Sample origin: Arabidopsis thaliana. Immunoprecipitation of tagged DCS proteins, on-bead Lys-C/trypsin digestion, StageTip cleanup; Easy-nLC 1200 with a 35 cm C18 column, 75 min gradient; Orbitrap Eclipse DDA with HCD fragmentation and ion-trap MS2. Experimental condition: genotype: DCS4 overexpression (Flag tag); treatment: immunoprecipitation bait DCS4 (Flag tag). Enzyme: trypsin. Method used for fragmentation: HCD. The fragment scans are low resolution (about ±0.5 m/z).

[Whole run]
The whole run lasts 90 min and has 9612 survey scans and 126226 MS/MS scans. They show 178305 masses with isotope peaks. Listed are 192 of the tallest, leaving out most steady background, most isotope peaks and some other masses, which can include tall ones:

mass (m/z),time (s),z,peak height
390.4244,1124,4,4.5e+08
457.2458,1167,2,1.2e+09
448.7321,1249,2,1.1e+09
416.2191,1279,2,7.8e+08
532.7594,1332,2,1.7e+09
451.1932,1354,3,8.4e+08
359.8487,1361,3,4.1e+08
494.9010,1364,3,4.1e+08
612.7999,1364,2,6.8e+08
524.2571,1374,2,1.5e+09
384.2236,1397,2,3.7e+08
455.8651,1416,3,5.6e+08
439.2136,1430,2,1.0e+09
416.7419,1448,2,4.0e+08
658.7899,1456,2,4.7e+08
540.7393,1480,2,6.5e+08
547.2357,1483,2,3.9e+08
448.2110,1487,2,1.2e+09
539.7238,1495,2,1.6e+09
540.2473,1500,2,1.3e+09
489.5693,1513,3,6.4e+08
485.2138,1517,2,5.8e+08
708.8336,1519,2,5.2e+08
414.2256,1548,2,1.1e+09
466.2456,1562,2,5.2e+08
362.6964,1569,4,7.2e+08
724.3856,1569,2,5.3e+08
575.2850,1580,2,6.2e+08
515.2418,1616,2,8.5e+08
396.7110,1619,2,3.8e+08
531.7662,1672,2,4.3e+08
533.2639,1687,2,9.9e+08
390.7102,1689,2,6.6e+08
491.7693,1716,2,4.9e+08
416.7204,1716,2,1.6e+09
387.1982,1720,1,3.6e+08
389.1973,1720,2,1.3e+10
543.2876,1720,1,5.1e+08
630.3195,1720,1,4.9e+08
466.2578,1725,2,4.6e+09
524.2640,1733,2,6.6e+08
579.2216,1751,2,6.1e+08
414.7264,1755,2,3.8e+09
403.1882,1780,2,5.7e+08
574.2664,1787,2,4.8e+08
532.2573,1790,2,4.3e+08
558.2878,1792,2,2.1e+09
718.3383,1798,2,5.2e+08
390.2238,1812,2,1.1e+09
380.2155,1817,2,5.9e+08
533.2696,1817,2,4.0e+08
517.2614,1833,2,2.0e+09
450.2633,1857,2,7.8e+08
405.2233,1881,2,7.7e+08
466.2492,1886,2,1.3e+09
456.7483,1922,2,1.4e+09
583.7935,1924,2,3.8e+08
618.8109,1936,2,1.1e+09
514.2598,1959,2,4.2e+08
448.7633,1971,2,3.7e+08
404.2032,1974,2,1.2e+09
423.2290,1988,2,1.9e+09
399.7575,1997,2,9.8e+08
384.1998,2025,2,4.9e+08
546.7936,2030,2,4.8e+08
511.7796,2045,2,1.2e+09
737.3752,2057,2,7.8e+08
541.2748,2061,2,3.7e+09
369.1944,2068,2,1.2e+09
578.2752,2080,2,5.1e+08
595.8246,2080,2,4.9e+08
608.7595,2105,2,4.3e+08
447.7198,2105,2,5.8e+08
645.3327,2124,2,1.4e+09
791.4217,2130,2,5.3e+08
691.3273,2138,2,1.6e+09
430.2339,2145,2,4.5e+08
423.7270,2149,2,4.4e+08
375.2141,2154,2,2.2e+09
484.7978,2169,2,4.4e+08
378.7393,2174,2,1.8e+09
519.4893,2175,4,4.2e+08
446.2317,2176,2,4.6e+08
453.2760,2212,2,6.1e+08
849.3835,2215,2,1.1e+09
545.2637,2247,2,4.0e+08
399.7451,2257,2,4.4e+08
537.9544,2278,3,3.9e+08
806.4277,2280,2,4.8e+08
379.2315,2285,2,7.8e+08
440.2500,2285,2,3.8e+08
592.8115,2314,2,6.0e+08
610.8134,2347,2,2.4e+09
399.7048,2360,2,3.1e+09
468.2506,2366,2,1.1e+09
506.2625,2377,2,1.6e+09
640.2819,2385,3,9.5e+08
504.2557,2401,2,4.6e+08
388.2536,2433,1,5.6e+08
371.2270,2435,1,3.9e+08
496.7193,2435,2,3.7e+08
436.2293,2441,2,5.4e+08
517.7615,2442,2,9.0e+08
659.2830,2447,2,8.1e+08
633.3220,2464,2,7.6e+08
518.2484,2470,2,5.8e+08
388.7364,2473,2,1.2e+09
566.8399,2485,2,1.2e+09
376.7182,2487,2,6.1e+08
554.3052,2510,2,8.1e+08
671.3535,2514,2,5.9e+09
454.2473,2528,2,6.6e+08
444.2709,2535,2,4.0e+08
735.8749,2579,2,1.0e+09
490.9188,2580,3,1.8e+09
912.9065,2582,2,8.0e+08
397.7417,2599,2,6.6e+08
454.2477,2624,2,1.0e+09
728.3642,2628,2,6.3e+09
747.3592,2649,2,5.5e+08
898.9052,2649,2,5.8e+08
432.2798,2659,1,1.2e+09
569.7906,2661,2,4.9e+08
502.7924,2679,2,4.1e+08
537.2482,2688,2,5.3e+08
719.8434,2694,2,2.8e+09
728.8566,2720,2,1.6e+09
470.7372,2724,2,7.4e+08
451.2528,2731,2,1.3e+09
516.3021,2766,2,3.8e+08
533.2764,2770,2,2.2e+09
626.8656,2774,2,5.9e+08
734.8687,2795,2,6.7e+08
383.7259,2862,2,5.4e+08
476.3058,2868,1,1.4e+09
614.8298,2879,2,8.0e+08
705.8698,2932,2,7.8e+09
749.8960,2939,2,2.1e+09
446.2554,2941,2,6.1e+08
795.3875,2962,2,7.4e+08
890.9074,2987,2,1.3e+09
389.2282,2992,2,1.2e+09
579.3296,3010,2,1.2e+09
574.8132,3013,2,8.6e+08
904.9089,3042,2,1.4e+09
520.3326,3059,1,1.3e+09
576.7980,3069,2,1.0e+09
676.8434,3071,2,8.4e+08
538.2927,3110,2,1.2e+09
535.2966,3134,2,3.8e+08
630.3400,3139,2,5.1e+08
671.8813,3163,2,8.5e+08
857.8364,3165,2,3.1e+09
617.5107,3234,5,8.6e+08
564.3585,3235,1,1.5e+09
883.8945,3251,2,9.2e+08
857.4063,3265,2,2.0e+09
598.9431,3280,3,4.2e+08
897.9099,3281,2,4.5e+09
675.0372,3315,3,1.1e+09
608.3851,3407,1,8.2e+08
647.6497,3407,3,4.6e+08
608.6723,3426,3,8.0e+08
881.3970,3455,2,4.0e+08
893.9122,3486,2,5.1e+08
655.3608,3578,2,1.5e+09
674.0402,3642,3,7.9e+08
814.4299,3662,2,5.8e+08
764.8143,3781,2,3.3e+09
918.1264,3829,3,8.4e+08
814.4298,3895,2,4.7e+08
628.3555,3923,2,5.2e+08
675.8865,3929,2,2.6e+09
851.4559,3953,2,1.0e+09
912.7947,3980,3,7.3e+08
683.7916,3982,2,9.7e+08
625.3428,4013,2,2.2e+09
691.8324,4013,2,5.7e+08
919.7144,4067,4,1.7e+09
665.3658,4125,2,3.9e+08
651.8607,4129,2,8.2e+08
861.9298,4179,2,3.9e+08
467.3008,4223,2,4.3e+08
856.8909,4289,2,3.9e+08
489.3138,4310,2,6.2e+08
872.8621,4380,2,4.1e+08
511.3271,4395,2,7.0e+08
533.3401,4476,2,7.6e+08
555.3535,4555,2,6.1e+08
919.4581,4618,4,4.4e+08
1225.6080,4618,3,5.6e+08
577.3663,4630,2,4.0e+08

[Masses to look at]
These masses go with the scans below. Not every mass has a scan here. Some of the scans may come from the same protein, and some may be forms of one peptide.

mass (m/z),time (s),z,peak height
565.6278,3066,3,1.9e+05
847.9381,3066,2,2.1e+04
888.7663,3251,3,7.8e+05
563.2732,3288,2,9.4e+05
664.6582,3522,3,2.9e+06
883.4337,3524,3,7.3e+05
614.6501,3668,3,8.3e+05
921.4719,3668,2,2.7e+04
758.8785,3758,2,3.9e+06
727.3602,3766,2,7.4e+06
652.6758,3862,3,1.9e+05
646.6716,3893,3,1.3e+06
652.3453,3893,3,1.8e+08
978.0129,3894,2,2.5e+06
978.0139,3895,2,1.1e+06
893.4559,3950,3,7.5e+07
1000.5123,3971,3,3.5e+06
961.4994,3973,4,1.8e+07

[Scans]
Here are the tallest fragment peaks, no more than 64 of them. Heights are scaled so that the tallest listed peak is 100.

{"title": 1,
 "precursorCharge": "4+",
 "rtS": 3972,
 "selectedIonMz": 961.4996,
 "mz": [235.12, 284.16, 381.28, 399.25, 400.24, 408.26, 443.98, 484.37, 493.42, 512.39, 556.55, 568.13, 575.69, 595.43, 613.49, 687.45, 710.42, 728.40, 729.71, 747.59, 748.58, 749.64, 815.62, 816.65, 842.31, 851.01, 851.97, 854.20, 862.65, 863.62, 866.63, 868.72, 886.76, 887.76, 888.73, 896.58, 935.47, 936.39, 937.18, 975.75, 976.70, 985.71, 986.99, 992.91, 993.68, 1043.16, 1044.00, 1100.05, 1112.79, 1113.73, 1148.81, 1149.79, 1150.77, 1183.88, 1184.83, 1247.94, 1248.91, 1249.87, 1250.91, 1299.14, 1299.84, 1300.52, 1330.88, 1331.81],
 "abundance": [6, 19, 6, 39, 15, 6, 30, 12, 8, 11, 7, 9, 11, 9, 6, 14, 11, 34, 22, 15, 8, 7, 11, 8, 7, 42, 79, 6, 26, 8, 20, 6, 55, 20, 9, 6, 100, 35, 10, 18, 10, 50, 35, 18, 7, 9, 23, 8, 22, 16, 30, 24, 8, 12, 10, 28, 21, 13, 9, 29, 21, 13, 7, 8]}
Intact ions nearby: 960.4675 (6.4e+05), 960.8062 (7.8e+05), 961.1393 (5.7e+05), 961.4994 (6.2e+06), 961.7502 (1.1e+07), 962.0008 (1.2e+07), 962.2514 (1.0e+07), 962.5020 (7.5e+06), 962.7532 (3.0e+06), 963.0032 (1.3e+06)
Candidate peptides:
* KGSITSIQAVYVPADDLTDPAPATTFAHLDATTVLSR, 99%
Protein: ATP synthase subunit beta, chloroplastic (atpB, P19366)
Matched peaks: 408.26: b8 2+, 443.98: b9 2+, 493.42: b10 2+, 556.55: b6-H2O, 687.45: b7, 747.59: y7, 748.58: y7 iso1, 815.62: b8, 816.65: b8 iso1, 851.01: y16 2+, 862.65: y8, 863.62: y8 iso1, 868.72: b9-H2O, 886.76: b9 or y17 2+, 935.47: y18 2+, 975.75: y9, 976.70: y9 iso1, 985.71: b10, 986.99: y28 3+, 992.91: y19 2+, 1043.16: y20 2+, 1100.05: y21 2+, 1112.79: y10, 1113.73: y10 iso1, 1148.81: b11, 1149.79: b11 iso1, 1183.88: y11, 1184.83: y11 iso1, 1247.94: b12, 1248.91: b12 iso1, 1299.14: y25 2+

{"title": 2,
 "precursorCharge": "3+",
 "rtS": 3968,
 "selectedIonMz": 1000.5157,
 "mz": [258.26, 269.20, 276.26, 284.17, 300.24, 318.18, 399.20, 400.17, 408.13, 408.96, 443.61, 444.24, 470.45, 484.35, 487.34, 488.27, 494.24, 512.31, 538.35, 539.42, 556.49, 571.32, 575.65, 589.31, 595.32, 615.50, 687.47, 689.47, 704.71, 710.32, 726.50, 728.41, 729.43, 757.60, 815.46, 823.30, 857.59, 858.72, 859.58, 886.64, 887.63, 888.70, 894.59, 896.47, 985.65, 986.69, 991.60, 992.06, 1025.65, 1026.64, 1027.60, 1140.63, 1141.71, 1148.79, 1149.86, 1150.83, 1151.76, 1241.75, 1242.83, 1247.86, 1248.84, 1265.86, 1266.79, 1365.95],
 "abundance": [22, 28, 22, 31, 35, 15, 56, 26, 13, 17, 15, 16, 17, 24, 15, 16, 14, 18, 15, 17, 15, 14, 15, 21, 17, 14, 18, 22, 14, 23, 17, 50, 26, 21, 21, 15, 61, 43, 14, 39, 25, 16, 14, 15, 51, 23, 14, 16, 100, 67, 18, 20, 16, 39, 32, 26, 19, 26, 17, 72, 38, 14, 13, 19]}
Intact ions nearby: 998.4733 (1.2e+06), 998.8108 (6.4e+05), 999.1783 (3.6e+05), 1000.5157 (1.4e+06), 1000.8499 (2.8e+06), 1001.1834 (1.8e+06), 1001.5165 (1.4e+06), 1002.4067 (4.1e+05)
Relative to scan 1, the neutral mass is about 843.44 Da lighter. Recurring here: scan 1's b7, b10, b11 and b12. Moved by the same mass: scan 1's y10 to 269.20 (y2 here).
Candidate peptides:
* KGSITSIQAVYVPADDLTDPAPATTFAHL, 99%
Protein: ATP synthase subunit beta, chloroplastic (atpB, P19366)
Matched peaks: 269.20: y2, 487.34: y4, 556.49: b6-H2O, 687.47: b7, 689.47: y6, 726.50: y14-H2O 2+, 857.59: y8, 858.72: y8 iso1, 886.64: b9, 887.63: b9 iso1, 985.65: b10, 986.69: b10 iso1, 1025.65: y10, 1026.64: y10 iso1, 1140.63: y11, 1141.71: y11 iso1, 1148.79: b11, 1149.86: b11 iso1, 1241.75: y12, 1242.83: y12 iso1, 1247.86: b12, 1248.84: b12 iso1

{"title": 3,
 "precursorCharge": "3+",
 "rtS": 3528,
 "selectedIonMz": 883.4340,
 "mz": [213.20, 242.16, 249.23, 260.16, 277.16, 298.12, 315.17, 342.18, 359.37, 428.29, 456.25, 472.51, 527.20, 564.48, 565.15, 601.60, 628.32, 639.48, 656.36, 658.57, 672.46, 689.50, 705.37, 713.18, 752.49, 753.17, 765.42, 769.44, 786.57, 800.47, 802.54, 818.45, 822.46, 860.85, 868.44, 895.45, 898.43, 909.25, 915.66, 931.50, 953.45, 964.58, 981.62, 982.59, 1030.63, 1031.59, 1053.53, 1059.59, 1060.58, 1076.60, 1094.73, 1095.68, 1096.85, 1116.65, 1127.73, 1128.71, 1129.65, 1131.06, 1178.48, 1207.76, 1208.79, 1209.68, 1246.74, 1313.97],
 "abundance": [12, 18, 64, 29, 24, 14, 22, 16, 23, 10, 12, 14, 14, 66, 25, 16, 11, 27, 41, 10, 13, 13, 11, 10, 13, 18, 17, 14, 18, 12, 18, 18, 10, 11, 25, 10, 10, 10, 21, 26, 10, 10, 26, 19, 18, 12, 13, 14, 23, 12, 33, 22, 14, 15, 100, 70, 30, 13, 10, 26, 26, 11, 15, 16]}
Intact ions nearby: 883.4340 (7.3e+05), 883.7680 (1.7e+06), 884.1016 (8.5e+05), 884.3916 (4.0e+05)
Candidate peptides:
* IYEGMYHSLIQGEPDENAEIVLK, 99%
Protein: Caffeoylshikimate esterase (CSE, Q9C942)
Matched peaks: 249.23: a2, 260.16: y2, 277.16: b2, 359.37: y3, 472.51: y4, 564.48: y10 2+, 601.60: y5, 672.46: y6, 752.49: b13-H2O 2+, 786.57: y7, 915.66: y8, 981.62: b8, 982.59: b8 iso1, 1030.63: y9, 1031.59: y9 iso1, 1076.60: b9-H2O, 1094.73: b9, 1095.68: b9 iso1, 1127.73: y10, 1128.71: y10 iso1, 1207.76: b10, 1313.97: y12

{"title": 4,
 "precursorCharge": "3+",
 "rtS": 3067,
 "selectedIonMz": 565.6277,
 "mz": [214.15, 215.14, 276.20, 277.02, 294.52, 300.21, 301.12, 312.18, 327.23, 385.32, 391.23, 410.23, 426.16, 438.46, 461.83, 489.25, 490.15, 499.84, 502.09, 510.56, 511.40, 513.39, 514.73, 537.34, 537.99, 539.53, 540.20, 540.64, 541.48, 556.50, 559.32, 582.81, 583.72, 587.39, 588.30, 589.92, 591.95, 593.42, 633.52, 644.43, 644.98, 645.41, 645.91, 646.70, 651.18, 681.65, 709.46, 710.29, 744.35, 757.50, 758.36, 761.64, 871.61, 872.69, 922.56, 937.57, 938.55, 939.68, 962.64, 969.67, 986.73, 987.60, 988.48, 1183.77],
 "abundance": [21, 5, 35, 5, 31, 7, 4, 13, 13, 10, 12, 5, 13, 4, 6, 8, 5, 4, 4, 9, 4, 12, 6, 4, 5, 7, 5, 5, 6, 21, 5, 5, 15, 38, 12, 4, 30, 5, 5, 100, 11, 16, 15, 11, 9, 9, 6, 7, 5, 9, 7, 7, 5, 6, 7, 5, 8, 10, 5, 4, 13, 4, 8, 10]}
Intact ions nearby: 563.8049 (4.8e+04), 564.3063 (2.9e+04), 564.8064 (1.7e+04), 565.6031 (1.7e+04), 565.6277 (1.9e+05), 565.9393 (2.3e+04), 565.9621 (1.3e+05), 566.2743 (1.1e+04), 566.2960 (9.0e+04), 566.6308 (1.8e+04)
Candidate peptides:
* NVLGEPVDNLGPVDTR, 99%
Protein: ATP synthase subunit beta, chloroplastic (atpB, P19366)
Matched peaks: 214.15: b2, 276.20: y2, 294.52: y5 2+, 327.23: b3, 391.23: y3, 513.39: b5, 587.39: y5, 588.30: y5 iso1, 591.95: y11 2+, 593.42: b6-NH3, 644.43: y6, 709.46: b7, 757.50: y7, 871.61: y8, 938.55: b9

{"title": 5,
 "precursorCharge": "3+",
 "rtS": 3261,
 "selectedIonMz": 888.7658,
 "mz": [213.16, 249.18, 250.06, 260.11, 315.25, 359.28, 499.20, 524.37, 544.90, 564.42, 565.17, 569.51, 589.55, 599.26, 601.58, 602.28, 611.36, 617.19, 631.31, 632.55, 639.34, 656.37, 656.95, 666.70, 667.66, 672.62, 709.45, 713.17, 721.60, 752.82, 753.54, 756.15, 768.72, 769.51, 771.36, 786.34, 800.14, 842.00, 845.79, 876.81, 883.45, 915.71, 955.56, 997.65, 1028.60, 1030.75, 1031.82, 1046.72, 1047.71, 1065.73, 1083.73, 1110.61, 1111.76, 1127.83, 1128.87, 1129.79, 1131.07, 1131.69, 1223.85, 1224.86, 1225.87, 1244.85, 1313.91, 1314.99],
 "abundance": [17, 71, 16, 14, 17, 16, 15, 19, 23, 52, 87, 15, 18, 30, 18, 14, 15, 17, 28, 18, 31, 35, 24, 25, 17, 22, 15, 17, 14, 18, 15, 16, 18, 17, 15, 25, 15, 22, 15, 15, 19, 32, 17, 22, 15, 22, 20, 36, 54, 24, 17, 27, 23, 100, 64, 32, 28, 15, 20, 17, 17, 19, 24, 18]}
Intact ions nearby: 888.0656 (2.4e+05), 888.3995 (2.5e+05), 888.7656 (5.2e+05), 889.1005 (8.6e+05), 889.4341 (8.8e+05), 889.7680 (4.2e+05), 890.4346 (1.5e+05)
Compared with scan 3, the neutral mass is about 16.00 Da heavier. The peaks in common include scan 3's y3, y5, y6, y8, y9, y10, y10 2+ and y12. Moved by the same mass: that scan's b8 to 997.65, b9 to 1110.61, b10 to 1223.85.
Candidate peptides:
* IYEGM(+15.99)YHSLIQGEPDENAEIVLK, 99%
Protein: Caffeoylshikimate esterase (CSE, Q9C942)
Matched peaks: 249.18: a2, 359.28: y3, 564.42: y10 2+, 601.58: y5, 672.62: y6, 721.60: y13 2+, 768.72: y7-H2O, 915.71: y8, 997.65: b8, 1030.75: y9, 1110.61: b9, 1111.76: b9 iso1, 1127.83: y10, 1128.87: y10 iso1, 1223.85: b10, 1224.86: b10 iso1, 1313.91: y12, 1314.99: y12 iso1

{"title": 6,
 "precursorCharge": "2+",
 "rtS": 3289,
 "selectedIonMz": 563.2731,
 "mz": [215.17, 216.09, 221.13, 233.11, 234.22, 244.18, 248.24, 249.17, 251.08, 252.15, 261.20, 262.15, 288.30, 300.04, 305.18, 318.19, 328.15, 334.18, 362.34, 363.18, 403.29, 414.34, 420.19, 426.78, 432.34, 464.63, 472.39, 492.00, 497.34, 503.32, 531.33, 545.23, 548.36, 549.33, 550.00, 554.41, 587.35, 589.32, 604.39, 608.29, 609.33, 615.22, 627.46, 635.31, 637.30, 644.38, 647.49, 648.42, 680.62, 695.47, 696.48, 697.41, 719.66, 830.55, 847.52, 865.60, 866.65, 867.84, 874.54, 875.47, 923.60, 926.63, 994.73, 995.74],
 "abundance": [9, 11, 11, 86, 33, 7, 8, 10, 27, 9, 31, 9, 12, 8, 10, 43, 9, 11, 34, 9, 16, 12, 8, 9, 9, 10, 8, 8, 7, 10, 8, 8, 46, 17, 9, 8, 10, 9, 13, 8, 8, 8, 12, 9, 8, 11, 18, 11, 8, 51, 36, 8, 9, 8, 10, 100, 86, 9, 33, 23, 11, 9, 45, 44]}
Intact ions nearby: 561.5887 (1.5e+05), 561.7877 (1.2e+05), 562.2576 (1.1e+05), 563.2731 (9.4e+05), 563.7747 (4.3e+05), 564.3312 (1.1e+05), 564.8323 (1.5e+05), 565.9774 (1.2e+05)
Candidate peptides:
* MEGLFWGASK, 99%
Protein: Elongation factor 1-delta 1 (At1g30230, P48006) (or a close relative)
Matched peaks: 233.11: a2, 244.18: b2-NH3, 261.20: b2, 288.30: y3-NH3, 305.18: y3, 318.19: b3, 362.34: y4, 363.18: y4 iso1, 403.29: a4, 531.33: y5-NH3, 548.36: y5, 549.33: y5 iso1, 554.41: p-H2O 2+, 695.47: y6, 847.52: y8-H2O, 865.60: y8, 874.54: b8-H2O, 875.47: b8-H2O iso1, 994.73: y9

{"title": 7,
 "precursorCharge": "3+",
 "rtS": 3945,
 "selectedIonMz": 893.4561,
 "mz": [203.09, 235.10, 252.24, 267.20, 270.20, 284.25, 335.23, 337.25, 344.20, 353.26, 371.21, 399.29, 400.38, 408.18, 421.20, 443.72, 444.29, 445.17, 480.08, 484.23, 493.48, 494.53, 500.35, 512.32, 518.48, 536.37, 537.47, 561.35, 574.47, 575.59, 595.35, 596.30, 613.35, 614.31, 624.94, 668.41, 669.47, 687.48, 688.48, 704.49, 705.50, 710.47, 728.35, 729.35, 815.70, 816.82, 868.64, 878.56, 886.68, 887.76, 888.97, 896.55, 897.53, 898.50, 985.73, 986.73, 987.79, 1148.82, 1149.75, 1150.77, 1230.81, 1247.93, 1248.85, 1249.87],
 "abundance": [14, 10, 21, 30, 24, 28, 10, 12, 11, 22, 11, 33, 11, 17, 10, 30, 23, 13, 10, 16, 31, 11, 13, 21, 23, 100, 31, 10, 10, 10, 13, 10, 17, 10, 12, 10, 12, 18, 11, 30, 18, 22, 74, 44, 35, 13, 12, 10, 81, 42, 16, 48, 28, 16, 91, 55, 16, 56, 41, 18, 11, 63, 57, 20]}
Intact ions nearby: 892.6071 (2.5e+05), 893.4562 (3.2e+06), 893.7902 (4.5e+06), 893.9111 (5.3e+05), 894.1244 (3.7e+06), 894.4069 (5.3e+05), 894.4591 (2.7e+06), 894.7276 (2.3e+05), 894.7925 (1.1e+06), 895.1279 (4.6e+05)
Against scan 2, the neutral mass is about 321.18 Da lighter. The peaks in common include scan 2's b7, b9, b10 and b12. Moved by the same mass: that scan's y8 to 536.37 (y5 here), y10 to 704.49 (y7 here).
Candidate peptides:
* KGSITSIQAVYVPADDLTDPAPATTF, 90%
Protein: ATP synthase subunit beta, chloroplastic (atpB, P19366)
Matched peaks: 267.20: y2, 493.48: b10 2+, 518.48: y5-H2O, 536.37: y5, 537.47: y5 iso1, 574.47: b6, 669.47: b7-H2O, 687.48: b7, 688.48: b7 iso1, 704.49: y7, 705.50: y7 iso1, 815.70: b8, 816.82: b8 iso1, 868.64: b9-H2O, 886.68: b9, 887.76: b9 iso1, 985.73: b10, 986.73: b10 iso1, 1148.82: y11 or b11, 1230.81: b12-NH3, 1247.93: b12, 1248.85: b12 iso1

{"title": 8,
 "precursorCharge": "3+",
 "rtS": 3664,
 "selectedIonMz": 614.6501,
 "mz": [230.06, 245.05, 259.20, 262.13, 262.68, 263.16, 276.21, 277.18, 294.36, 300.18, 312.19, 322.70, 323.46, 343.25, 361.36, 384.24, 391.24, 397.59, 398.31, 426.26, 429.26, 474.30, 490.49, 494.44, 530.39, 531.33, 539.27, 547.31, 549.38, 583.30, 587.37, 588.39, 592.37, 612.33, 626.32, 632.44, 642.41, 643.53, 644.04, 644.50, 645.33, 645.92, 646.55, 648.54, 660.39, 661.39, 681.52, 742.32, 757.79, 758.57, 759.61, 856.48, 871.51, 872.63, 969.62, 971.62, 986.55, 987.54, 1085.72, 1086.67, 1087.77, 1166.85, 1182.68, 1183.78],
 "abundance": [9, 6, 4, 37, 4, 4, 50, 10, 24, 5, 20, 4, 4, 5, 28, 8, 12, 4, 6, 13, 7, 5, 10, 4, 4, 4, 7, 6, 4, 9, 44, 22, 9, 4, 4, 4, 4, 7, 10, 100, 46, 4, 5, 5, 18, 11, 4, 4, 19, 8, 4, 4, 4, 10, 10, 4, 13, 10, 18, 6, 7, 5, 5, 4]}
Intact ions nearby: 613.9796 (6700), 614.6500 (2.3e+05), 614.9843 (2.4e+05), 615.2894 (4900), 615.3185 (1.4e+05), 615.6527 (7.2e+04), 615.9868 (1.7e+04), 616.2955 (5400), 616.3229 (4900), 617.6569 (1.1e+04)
Relative to scan 4, this peptide measures about 147.07 Da heavier. The peaks in common include that scan's y2, y3, y5, y5 2+, y6 and y8. Shifted by that mass: that scan's b2 to 361.36 (b3 here), b3 to 474.30 (b4 here), b5 to 660.39 (b6 here), b7 to 856.48 (b8 here).
Candidate peptides:
* FNVLGEPVDNLGPVDTR, 99%
Protein: ATP synthase subunit beta, chloroplastic (atpB, P19366)
Matched peaks: 259.20: y2-NH3, 262.13: b2, 276.21: y2, 294.36: y5 2+, 343.25: b3-H2O, 361.36: b3, 391.24: y3, 474.30: b4, 490.49: y4, 531.33: b5, 587.37: y5, 588.39: y5 iso1, 642.41: b6-H2O, 644.50: y6, 645.33: y6 iso1, 660.39: b6, 757.79: y7 or b7, 856.48: b8, 871.51: y8, 969.62: y9-NH3, 971.62: b9, 986.55: y9, 987.54: y9 iso1, 1085.72: y10 or b10, 1182.68: y11, 1183.78: y11 iso1

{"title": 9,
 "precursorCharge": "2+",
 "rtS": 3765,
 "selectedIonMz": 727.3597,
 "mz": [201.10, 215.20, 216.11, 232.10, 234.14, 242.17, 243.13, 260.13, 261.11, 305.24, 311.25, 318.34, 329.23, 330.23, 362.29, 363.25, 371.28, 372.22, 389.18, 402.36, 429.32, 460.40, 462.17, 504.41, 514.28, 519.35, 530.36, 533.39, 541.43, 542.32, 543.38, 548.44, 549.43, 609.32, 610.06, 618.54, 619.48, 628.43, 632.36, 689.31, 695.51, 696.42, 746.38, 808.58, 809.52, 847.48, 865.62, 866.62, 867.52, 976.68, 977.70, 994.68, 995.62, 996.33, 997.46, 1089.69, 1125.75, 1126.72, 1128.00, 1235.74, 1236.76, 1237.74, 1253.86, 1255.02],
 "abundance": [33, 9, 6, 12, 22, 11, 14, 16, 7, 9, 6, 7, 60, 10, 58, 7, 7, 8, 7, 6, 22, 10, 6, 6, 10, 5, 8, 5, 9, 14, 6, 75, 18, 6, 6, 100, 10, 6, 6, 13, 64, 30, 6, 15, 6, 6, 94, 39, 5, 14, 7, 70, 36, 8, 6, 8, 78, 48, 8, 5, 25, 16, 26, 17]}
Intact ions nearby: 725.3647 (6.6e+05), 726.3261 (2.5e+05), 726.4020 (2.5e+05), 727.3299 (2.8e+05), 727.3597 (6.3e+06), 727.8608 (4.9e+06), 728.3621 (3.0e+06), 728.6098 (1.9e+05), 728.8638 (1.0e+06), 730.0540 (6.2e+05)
Compared with scan 6, the neutral mass is about 328.17 Da heavier. The peaks in common include that scan's y3, y4, y5, y6, y8 and y9.
Candidate peptides:
* SIQMEGLFWGASK, 99%
Protein: Elongation factor 1-delta 1 (At1g30230, P48006) (or a close relative)
Matched peaks: 201.10: b2, 234.14: y2, 305.24: y3, 311.25: b3-H2O, 329.23: b3, 362.29: y4, 363.25: y4 iso1, 460.40: b4, 530.36: y5-H2O, 548.44: y5, 549.43: y5 iso1, 628.43: b6-H2O, 695.51: y6, 696.42: y6 iso1, 808.58: y7, 809.52: y7 iso1, 847.48: y8-H2O, 865.62: y8, 866.62: y8 iso1, 976.68: y9-H2O, 994.68: y9, 995.62: y9 iso1, 1125.75: y10, 1126.72: y10 iso1, 1235.74: y11-H2O, 1236.76: y11-NH3, 1237.74: y11-NH3 iso1, 1253.86: y11, 1255.02: y11 iso1

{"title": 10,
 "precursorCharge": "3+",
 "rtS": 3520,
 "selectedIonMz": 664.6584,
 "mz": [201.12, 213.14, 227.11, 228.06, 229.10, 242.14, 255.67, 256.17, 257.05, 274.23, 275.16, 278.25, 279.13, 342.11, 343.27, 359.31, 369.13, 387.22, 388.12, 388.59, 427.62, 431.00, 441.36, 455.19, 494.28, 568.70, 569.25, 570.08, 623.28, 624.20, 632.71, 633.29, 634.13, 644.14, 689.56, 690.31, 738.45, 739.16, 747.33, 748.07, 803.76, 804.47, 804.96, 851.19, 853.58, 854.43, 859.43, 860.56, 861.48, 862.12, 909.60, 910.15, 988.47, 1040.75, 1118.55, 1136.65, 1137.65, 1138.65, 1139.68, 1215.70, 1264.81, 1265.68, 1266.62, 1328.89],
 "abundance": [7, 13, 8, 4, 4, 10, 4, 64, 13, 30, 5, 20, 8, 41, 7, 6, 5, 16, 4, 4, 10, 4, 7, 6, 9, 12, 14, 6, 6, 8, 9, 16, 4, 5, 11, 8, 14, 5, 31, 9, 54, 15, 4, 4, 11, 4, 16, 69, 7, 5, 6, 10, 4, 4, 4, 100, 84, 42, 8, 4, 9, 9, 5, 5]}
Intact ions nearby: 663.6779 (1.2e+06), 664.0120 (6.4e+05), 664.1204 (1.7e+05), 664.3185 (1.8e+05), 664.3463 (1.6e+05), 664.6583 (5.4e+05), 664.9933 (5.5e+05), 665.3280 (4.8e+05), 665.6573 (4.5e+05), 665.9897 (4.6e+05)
Candidate peptides:
* SSVLIDIKPWDDETDMK, 90%
* SSVLLEVKPWDDETDMK, 10%
More than one sequence is compatible with the scan.
Protein: Elongation factor 1-delta 1 (At1g30230, P48006)
Matched peaks (first sequence): 256.17: b3-H2O, 274.23: b3, 278.25: y2, 359.31: a4, 387.22: b4, 388.12: b4 iso1, 427.62: y7 2+, 494.28: y4, 568.70: y9 2+, 623.28: y5, 624.20: y10-H2O 2+ or y10-NH3 2+, 632.71: y10 2+, 689.56: y11 2+, 738.45: y6, 747.33: y12 2+, 803.76: y13 2+, 853.58: y7, 854.43: y7 iso1, 909.60: y15 2+, 1118.55: y9-H2O, 1136.65: y9, 1137.65: y9 iso1, 1264.81: y10, 1265.68: y10 iso1

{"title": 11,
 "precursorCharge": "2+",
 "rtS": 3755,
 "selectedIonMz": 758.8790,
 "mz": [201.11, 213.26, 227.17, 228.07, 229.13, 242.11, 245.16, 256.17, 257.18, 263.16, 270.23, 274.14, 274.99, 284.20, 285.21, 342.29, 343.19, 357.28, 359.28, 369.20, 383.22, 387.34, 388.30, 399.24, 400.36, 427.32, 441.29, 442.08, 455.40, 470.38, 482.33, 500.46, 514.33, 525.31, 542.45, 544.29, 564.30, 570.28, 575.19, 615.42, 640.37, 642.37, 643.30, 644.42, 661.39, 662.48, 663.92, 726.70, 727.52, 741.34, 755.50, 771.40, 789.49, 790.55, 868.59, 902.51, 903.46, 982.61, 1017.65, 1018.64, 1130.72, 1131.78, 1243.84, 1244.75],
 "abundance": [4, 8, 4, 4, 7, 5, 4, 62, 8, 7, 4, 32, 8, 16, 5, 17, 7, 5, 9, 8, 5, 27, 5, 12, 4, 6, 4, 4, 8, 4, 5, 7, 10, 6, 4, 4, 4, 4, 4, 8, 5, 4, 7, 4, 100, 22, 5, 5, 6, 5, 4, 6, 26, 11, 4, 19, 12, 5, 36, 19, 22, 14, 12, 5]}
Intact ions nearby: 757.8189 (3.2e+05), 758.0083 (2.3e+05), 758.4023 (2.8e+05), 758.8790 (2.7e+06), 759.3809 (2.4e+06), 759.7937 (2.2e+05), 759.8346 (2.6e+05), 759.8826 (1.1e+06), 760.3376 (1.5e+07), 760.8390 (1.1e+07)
Relative to scan 10, this peptide measures about 475.21 Da lighter. The peaks in common include scan 10's b3 and b4. Moved by the same mass: scan 10's y6 to 263.16 (y2 here), y9 to 661.39 (y5 here), y10 to 789.49 (y6 here).
Candidate peptides:
* SSVLIDIKPWDDE, 99%
Protein: Elongation factor 1-delta 1 (At1g30230, P48006)
Matched peaks: 245.16: y2-H2O, 256.17: b3-H2O, 263.16: y2, 274.14: b3, 359.28: a4, 387.34: b4, 388.30: b4 iso1, 482.33: b5-H2O, 500.46: b5, 564.30: y4, 615.42: b6, 643.30: y5-H2O, 661.39: y5, 662.48: y5 iso1, 771.40: y6-H2O, 789.49: y6, 790.55: y6 iso1, 902.51: y7, 903.46: y7 iso1, 1017.65: y8, 1018.64: y8 iso1, 1130.72: y9, 1131.78: y9 iso1, 1243.84: y10, 1244.75: y10 iso1

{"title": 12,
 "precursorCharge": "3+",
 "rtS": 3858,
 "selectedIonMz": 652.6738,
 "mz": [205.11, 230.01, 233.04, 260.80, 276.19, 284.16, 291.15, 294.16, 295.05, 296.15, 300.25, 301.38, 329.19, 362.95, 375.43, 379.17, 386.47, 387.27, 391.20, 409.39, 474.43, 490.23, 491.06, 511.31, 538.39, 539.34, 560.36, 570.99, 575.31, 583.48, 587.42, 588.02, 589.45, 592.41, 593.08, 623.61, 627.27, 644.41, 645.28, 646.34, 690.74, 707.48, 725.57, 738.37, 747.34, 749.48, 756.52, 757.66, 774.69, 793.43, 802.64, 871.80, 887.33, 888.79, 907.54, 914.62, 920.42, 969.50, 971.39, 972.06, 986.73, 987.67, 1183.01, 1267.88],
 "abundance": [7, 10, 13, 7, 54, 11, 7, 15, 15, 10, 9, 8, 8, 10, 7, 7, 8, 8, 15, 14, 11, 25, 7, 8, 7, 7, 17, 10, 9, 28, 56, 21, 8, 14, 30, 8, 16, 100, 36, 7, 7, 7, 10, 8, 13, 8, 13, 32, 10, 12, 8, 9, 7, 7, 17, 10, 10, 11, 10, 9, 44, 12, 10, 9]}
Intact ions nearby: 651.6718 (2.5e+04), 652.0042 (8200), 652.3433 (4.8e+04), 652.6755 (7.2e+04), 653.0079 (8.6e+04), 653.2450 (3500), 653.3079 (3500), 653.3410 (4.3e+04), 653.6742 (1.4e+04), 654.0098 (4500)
Against scan 8, the neutral mass is about 114.07 Da heavier. Shared peaks include scan 8's y2, y3 and y4.
Candidate peptides:
* IFNVLGEPVDN(+0.98)LGPVDTR, 50%
* IFN(+0.98)VLGEPVDNLGPVDTR, 35%
* another sequence or form, 15%
The site of the modification is ambiguous.
Protein: ATP synthase subunit beta, chloroplastic (atpB, P19366)
Matched peaks (first sequence): 276.19: y2, 294.16: y5 2+ or b5 2+, 375.43: b3, 379.17: y7 2+, 391.20: y3, 474.43: b4, 490.23: y4, 491.06: y4 iso1, 583.48: y11-H2O 2+, 587.42: b5 or y5, 592.41: y11 2+, 644.41: y6 or b6, 756.52: b7-NH3, 757.66: y7, 774.69: b15-H2O 2+, 969.50: b9 or y9-H2O

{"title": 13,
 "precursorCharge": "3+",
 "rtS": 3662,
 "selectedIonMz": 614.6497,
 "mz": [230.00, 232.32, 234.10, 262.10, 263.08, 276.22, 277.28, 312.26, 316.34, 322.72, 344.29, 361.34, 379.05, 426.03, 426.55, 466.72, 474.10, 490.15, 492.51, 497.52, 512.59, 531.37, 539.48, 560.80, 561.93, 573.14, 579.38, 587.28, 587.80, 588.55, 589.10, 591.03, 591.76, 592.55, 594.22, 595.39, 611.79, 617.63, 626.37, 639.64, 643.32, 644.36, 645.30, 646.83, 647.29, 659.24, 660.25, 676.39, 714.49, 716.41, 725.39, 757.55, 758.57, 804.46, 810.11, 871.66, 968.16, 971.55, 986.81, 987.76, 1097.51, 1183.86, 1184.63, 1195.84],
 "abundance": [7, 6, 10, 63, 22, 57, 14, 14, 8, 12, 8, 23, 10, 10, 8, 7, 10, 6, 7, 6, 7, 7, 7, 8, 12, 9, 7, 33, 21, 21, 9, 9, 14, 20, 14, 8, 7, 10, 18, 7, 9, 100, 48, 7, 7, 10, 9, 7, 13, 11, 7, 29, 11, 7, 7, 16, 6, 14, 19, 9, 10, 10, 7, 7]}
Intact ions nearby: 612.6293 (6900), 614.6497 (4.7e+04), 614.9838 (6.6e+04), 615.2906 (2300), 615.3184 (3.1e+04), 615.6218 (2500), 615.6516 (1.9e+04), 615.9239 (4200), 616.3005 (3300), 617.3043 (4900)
Same precursor as scan 8 and at about the same time. The peaks in common include scan 8's b2, b3, b5, b9, y2, y5, y6 and y8.
Candidate peptides:
* FNVLGEPVDNLGPVDTR, 99%
Protein: ATP synthase subunit beta, chloroplastic (atpB, P19366)
Matched peaks: 234.10: a2, 262.10: b2, 276.22: y2, 322.72: y6 2+, 344.29: b3-NH3, 361.34: b3, 531.37: b5, 587.28: y5, 591.03: b11-H2O 2+, 591.76: y11 2+, 626.37: y6-H2O, 643.32: b6-NH3, 644.36: y6, 645.30: y6 iso1, 757.55: y7 or b7, 871.66: y8, 971.55: b9

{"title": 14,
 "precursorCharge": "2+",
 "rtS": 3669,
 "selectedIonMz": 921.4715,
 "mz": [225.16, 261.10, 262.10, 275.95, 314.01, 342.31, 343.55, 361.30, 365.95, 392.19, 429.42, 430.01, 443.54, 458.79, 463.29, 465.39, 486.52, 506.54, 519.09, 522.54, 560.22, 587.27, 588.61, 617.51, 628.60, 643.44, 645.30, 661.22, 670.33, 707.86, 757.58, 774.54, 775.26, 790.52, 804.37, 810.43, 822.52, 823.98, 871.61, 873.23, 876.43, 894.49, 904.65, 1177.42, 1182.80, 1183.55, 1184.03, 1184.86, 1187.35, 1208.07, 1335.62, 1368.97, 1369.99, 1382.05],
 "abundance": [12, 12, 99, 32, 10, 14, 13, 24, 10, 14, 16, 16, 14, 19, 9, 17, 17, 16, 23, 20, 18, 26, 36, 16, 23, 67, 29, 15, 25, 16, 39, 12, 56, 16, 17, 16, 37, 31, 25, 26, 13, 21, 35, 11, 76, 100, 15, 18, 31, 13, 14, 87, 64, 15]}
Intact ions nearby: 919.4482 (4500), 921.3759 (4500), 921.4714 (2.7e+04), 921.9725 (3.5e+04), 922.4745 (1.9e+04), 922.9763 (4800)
The same neutral mass as scan 8, in a different charge state and at about the same time. Shared peaks include scan 8's b2, b3, y5, y8 and y11.
Candidate peptides:
* FNVLGEPVDNLGPVDTR, 99%
Protein: ATP synthase subunit beta, chloroplastic (atpB, P19366)
Matched peaks: 262.10: b2, 361.30: b3, 587.27: y5, 643.44: b6-NH3, 757.58: y7 or b7, 871.61: y8, 1182.80: y11, 1368.97: y13, 1369.99: y13 iso1

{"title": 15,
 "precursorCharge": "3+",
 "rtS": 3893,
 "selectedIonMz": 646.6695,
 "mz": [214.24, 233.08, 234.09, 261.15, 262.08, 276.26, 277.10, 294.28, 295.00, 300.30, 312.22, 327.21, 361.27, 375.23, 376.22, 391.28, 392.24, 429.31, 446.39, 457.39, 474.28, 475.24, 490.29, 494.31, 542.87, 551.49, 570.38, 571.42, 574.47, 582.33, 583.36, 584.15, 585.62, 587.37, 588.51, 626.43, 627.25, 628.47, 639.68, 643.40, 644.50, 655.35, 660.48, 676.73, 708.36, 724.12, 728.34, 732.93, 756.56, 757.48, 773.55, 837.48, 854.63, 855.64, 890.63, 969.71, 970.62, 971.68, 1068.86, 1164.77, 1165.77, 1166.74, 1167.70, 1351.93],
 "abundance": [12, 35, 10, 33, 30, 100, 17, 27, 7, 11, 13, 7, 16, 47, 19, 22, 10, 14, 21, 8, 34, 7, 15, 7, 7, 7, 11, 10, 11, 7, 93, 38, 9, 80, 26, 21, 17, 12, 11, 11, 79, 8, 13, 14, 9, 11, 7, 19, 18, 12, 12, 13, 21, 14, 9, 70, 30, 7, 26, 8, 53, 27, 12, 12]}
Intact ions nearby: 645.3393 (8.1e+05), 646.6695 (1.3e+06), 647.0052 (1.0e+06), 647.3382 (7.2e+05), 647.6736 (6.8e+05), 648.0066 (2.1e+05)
Compared with scan 8, the neutral mass is about 96.06 Da heavier. Recurring here: scan 8's y2, y3 and y4.
Candidate peptides:
* IFNVLGEPVDN(-17.03)LGPVDTR, 75%
* another sequence or form, 25%
Protein: ATP synthase subunit beta, chloroplastic (atpB, P19366), if the peptide is right
Matched peaks: 233.08: a2, 261.15: b2, 276.26: y2, 294.28: y5 2+ or b5 2+, 375.23: b3, 391.28: y3, 446.39: a4, 457.39: b4-NH3, 474.28: b4, 475.24: b4 iso1, 490.29: y4, 542.87: b10 2+, 570.38: y5-NH3 or b5-NH3, 574.47: y11-H2O 2+, 582.33: b11-H2O 2+, 583.36: y11 2+, 587.37: y5 or b5, 626.43: b6-H2O or y6-H2O, 644.50: y6 or b6, 676.73: y13 2+ or b13 2+, 724.12: y14-H2O 2+, 732.93: y14 2+, 756.56: b7-NH3, 773.55: b7, 837.48: y8-NH3, 854.63: y8, 855.64: y8 iso1, 969.71: b9 or y9, 1164.77: b11-NH3, 1165.77: y11, 1166.74: y11 iso1, 1351.93: b13 or y13

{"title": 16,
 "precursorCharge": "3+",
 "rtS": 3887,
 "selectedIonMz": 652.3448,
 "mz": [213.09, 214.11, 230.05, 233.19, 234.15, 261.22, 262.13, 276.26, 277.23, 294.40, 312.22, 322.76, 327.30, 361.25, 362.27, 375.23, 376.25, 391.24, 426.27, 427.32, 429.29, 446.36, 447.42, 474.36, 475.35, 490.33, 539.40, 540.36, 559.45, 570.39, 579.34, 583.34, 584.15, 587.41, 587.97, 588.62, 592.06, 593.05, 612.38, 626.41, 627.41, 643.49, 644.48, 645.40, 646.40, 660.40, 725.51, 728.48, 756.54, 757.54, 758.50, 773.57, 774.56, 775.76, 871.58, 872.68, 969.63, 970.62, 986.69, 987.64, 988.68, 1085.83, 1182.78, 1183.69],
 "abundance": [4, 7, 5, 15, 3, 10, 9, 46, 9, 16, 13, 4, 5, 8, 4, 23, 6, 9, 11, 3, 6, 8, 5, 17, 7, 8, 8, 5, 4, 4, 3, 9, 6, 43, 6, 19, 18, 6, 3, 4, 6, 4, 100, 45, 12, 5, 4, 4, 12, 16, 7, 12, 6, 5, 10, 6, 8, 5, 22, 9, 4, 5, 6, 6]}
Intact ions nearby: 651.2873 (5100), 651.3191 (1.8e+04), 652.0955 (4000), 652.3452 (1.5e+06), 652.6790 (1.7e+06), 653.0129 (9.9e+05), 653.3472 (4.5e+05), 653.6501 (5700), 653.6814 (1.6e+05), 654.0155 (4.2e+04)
Relative to scan 8, the neutral mass is about 113.08 Da heavier. Shared peaks include scan 8's y2, y3, y4, y8, y9 and y11. Moved by the same mass: that scan's b2 to 375.23 (b3 here), b3 to 474.36 (b4 here), b6 to 773.57 (b7 here), b8 to 969.63 (b9 here), y6 to 757.54 (y7 here).
Candidate peptides:
* IFNVLGEPVDNLGPVDTR, 99%
Protein: ATP synthase subunit beta, chloroplastic (atpB, P19366)
Matched peaks: 233.19: a2, 261.22: b2, 276.26: y2, 294.40: y5 2+ or b5 2+, 375.23: b3, 376.25: b3 iso1, 391.24: y3, 446.36: a4, 474.36: b4, 475.35: b4 iso1, 490.33: y4, 559.45: a5, 587.41: y5 or b5, 592.06: y11 2+, 644.48: y6 or b6, 756.54: b7-NH3, 757.54: y7, 758.50: y7 iso1, 773.57: b7, 774.56: b7 iso1, 871.58: y8, 872.68: y8 iso1, 969.63: b9, 970.62: b9 iso1, 986.69: y9, 987.64: y9 iso1, 1182.78: y11, 1183.69: y11 iso1

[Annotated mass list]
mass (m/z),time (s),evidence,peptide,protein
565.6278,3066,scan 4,NVLGEPVDNLGPVDTR,atpB
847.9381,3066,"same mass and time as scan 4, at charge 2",NVLGEPVDNLGPVDTR,atpB
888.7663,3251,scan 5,IYEGM(+15.99)YHSLIQGEPDENAEIVLK,CSE
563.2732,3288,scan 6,MEGLFWGASK,At1g30230 (or a close relative)
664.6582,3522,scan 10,SSVLIDIKPWDDETDMK,At1g30230
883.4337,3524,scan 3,IYEGMYHSLIQGEPDENAEIVLK,CSE
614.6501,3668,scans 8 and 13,FNVLGEPVDNLGPVDTR,atpB
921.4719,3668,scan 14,FNVLGEPVDNLGPVDTR,atpB
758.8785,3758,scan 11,SSVLIDIKPWDDE,At1g30230
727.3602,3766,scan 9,SIQMEGLFWGASK,At1g30230 (or a close relative)
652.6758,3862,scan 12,IFNVLGEPVDN(+0.98)LGPVDTR (site uncertain),atpB
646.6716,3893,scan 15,IFNVLGEPVDN(-17.03)LGPVDTR (uncertain),"atpB, if the peptide is right"
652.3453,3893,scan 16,IFNVLGEPVDNLGPVDTR,atpB
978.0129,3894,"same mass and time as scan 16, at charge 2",IFNVLGEPVDNLGPVDTR,atpB
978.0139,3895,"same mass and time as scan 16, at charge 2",IFNVLGEPVDNLGPVDTR,atpB
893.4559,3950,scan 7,KGSITSIQAVYVPADDLTDPAPATTF,atpB
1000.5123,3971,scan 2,KGSITSIQAVYVPADDLTDPAPATTFAHL,atpB
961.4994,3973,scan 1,KGSITSIQAVYVPADDLTDPAPATTFAHLDATTVLSR,atpB

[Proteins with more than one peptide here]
- Scans 1, 2, 4, 7, 8, 12, 13, 14 and 16: 6 peptides of ATP synthase subunit beta, chloroplastic (atpB, P19366). These scans cover residues 110-127 and 318-354 of its 498 residues. Scan 15 may belong here too.
- Scans 6, 9, 10 and 11: 4 peptides of Elongation factor 1-delta 1 (At1g30230, P48006). These scans cover residues 143-159 and 167-179 of its 231 residues. 2 of the peptides could also come from a close relative.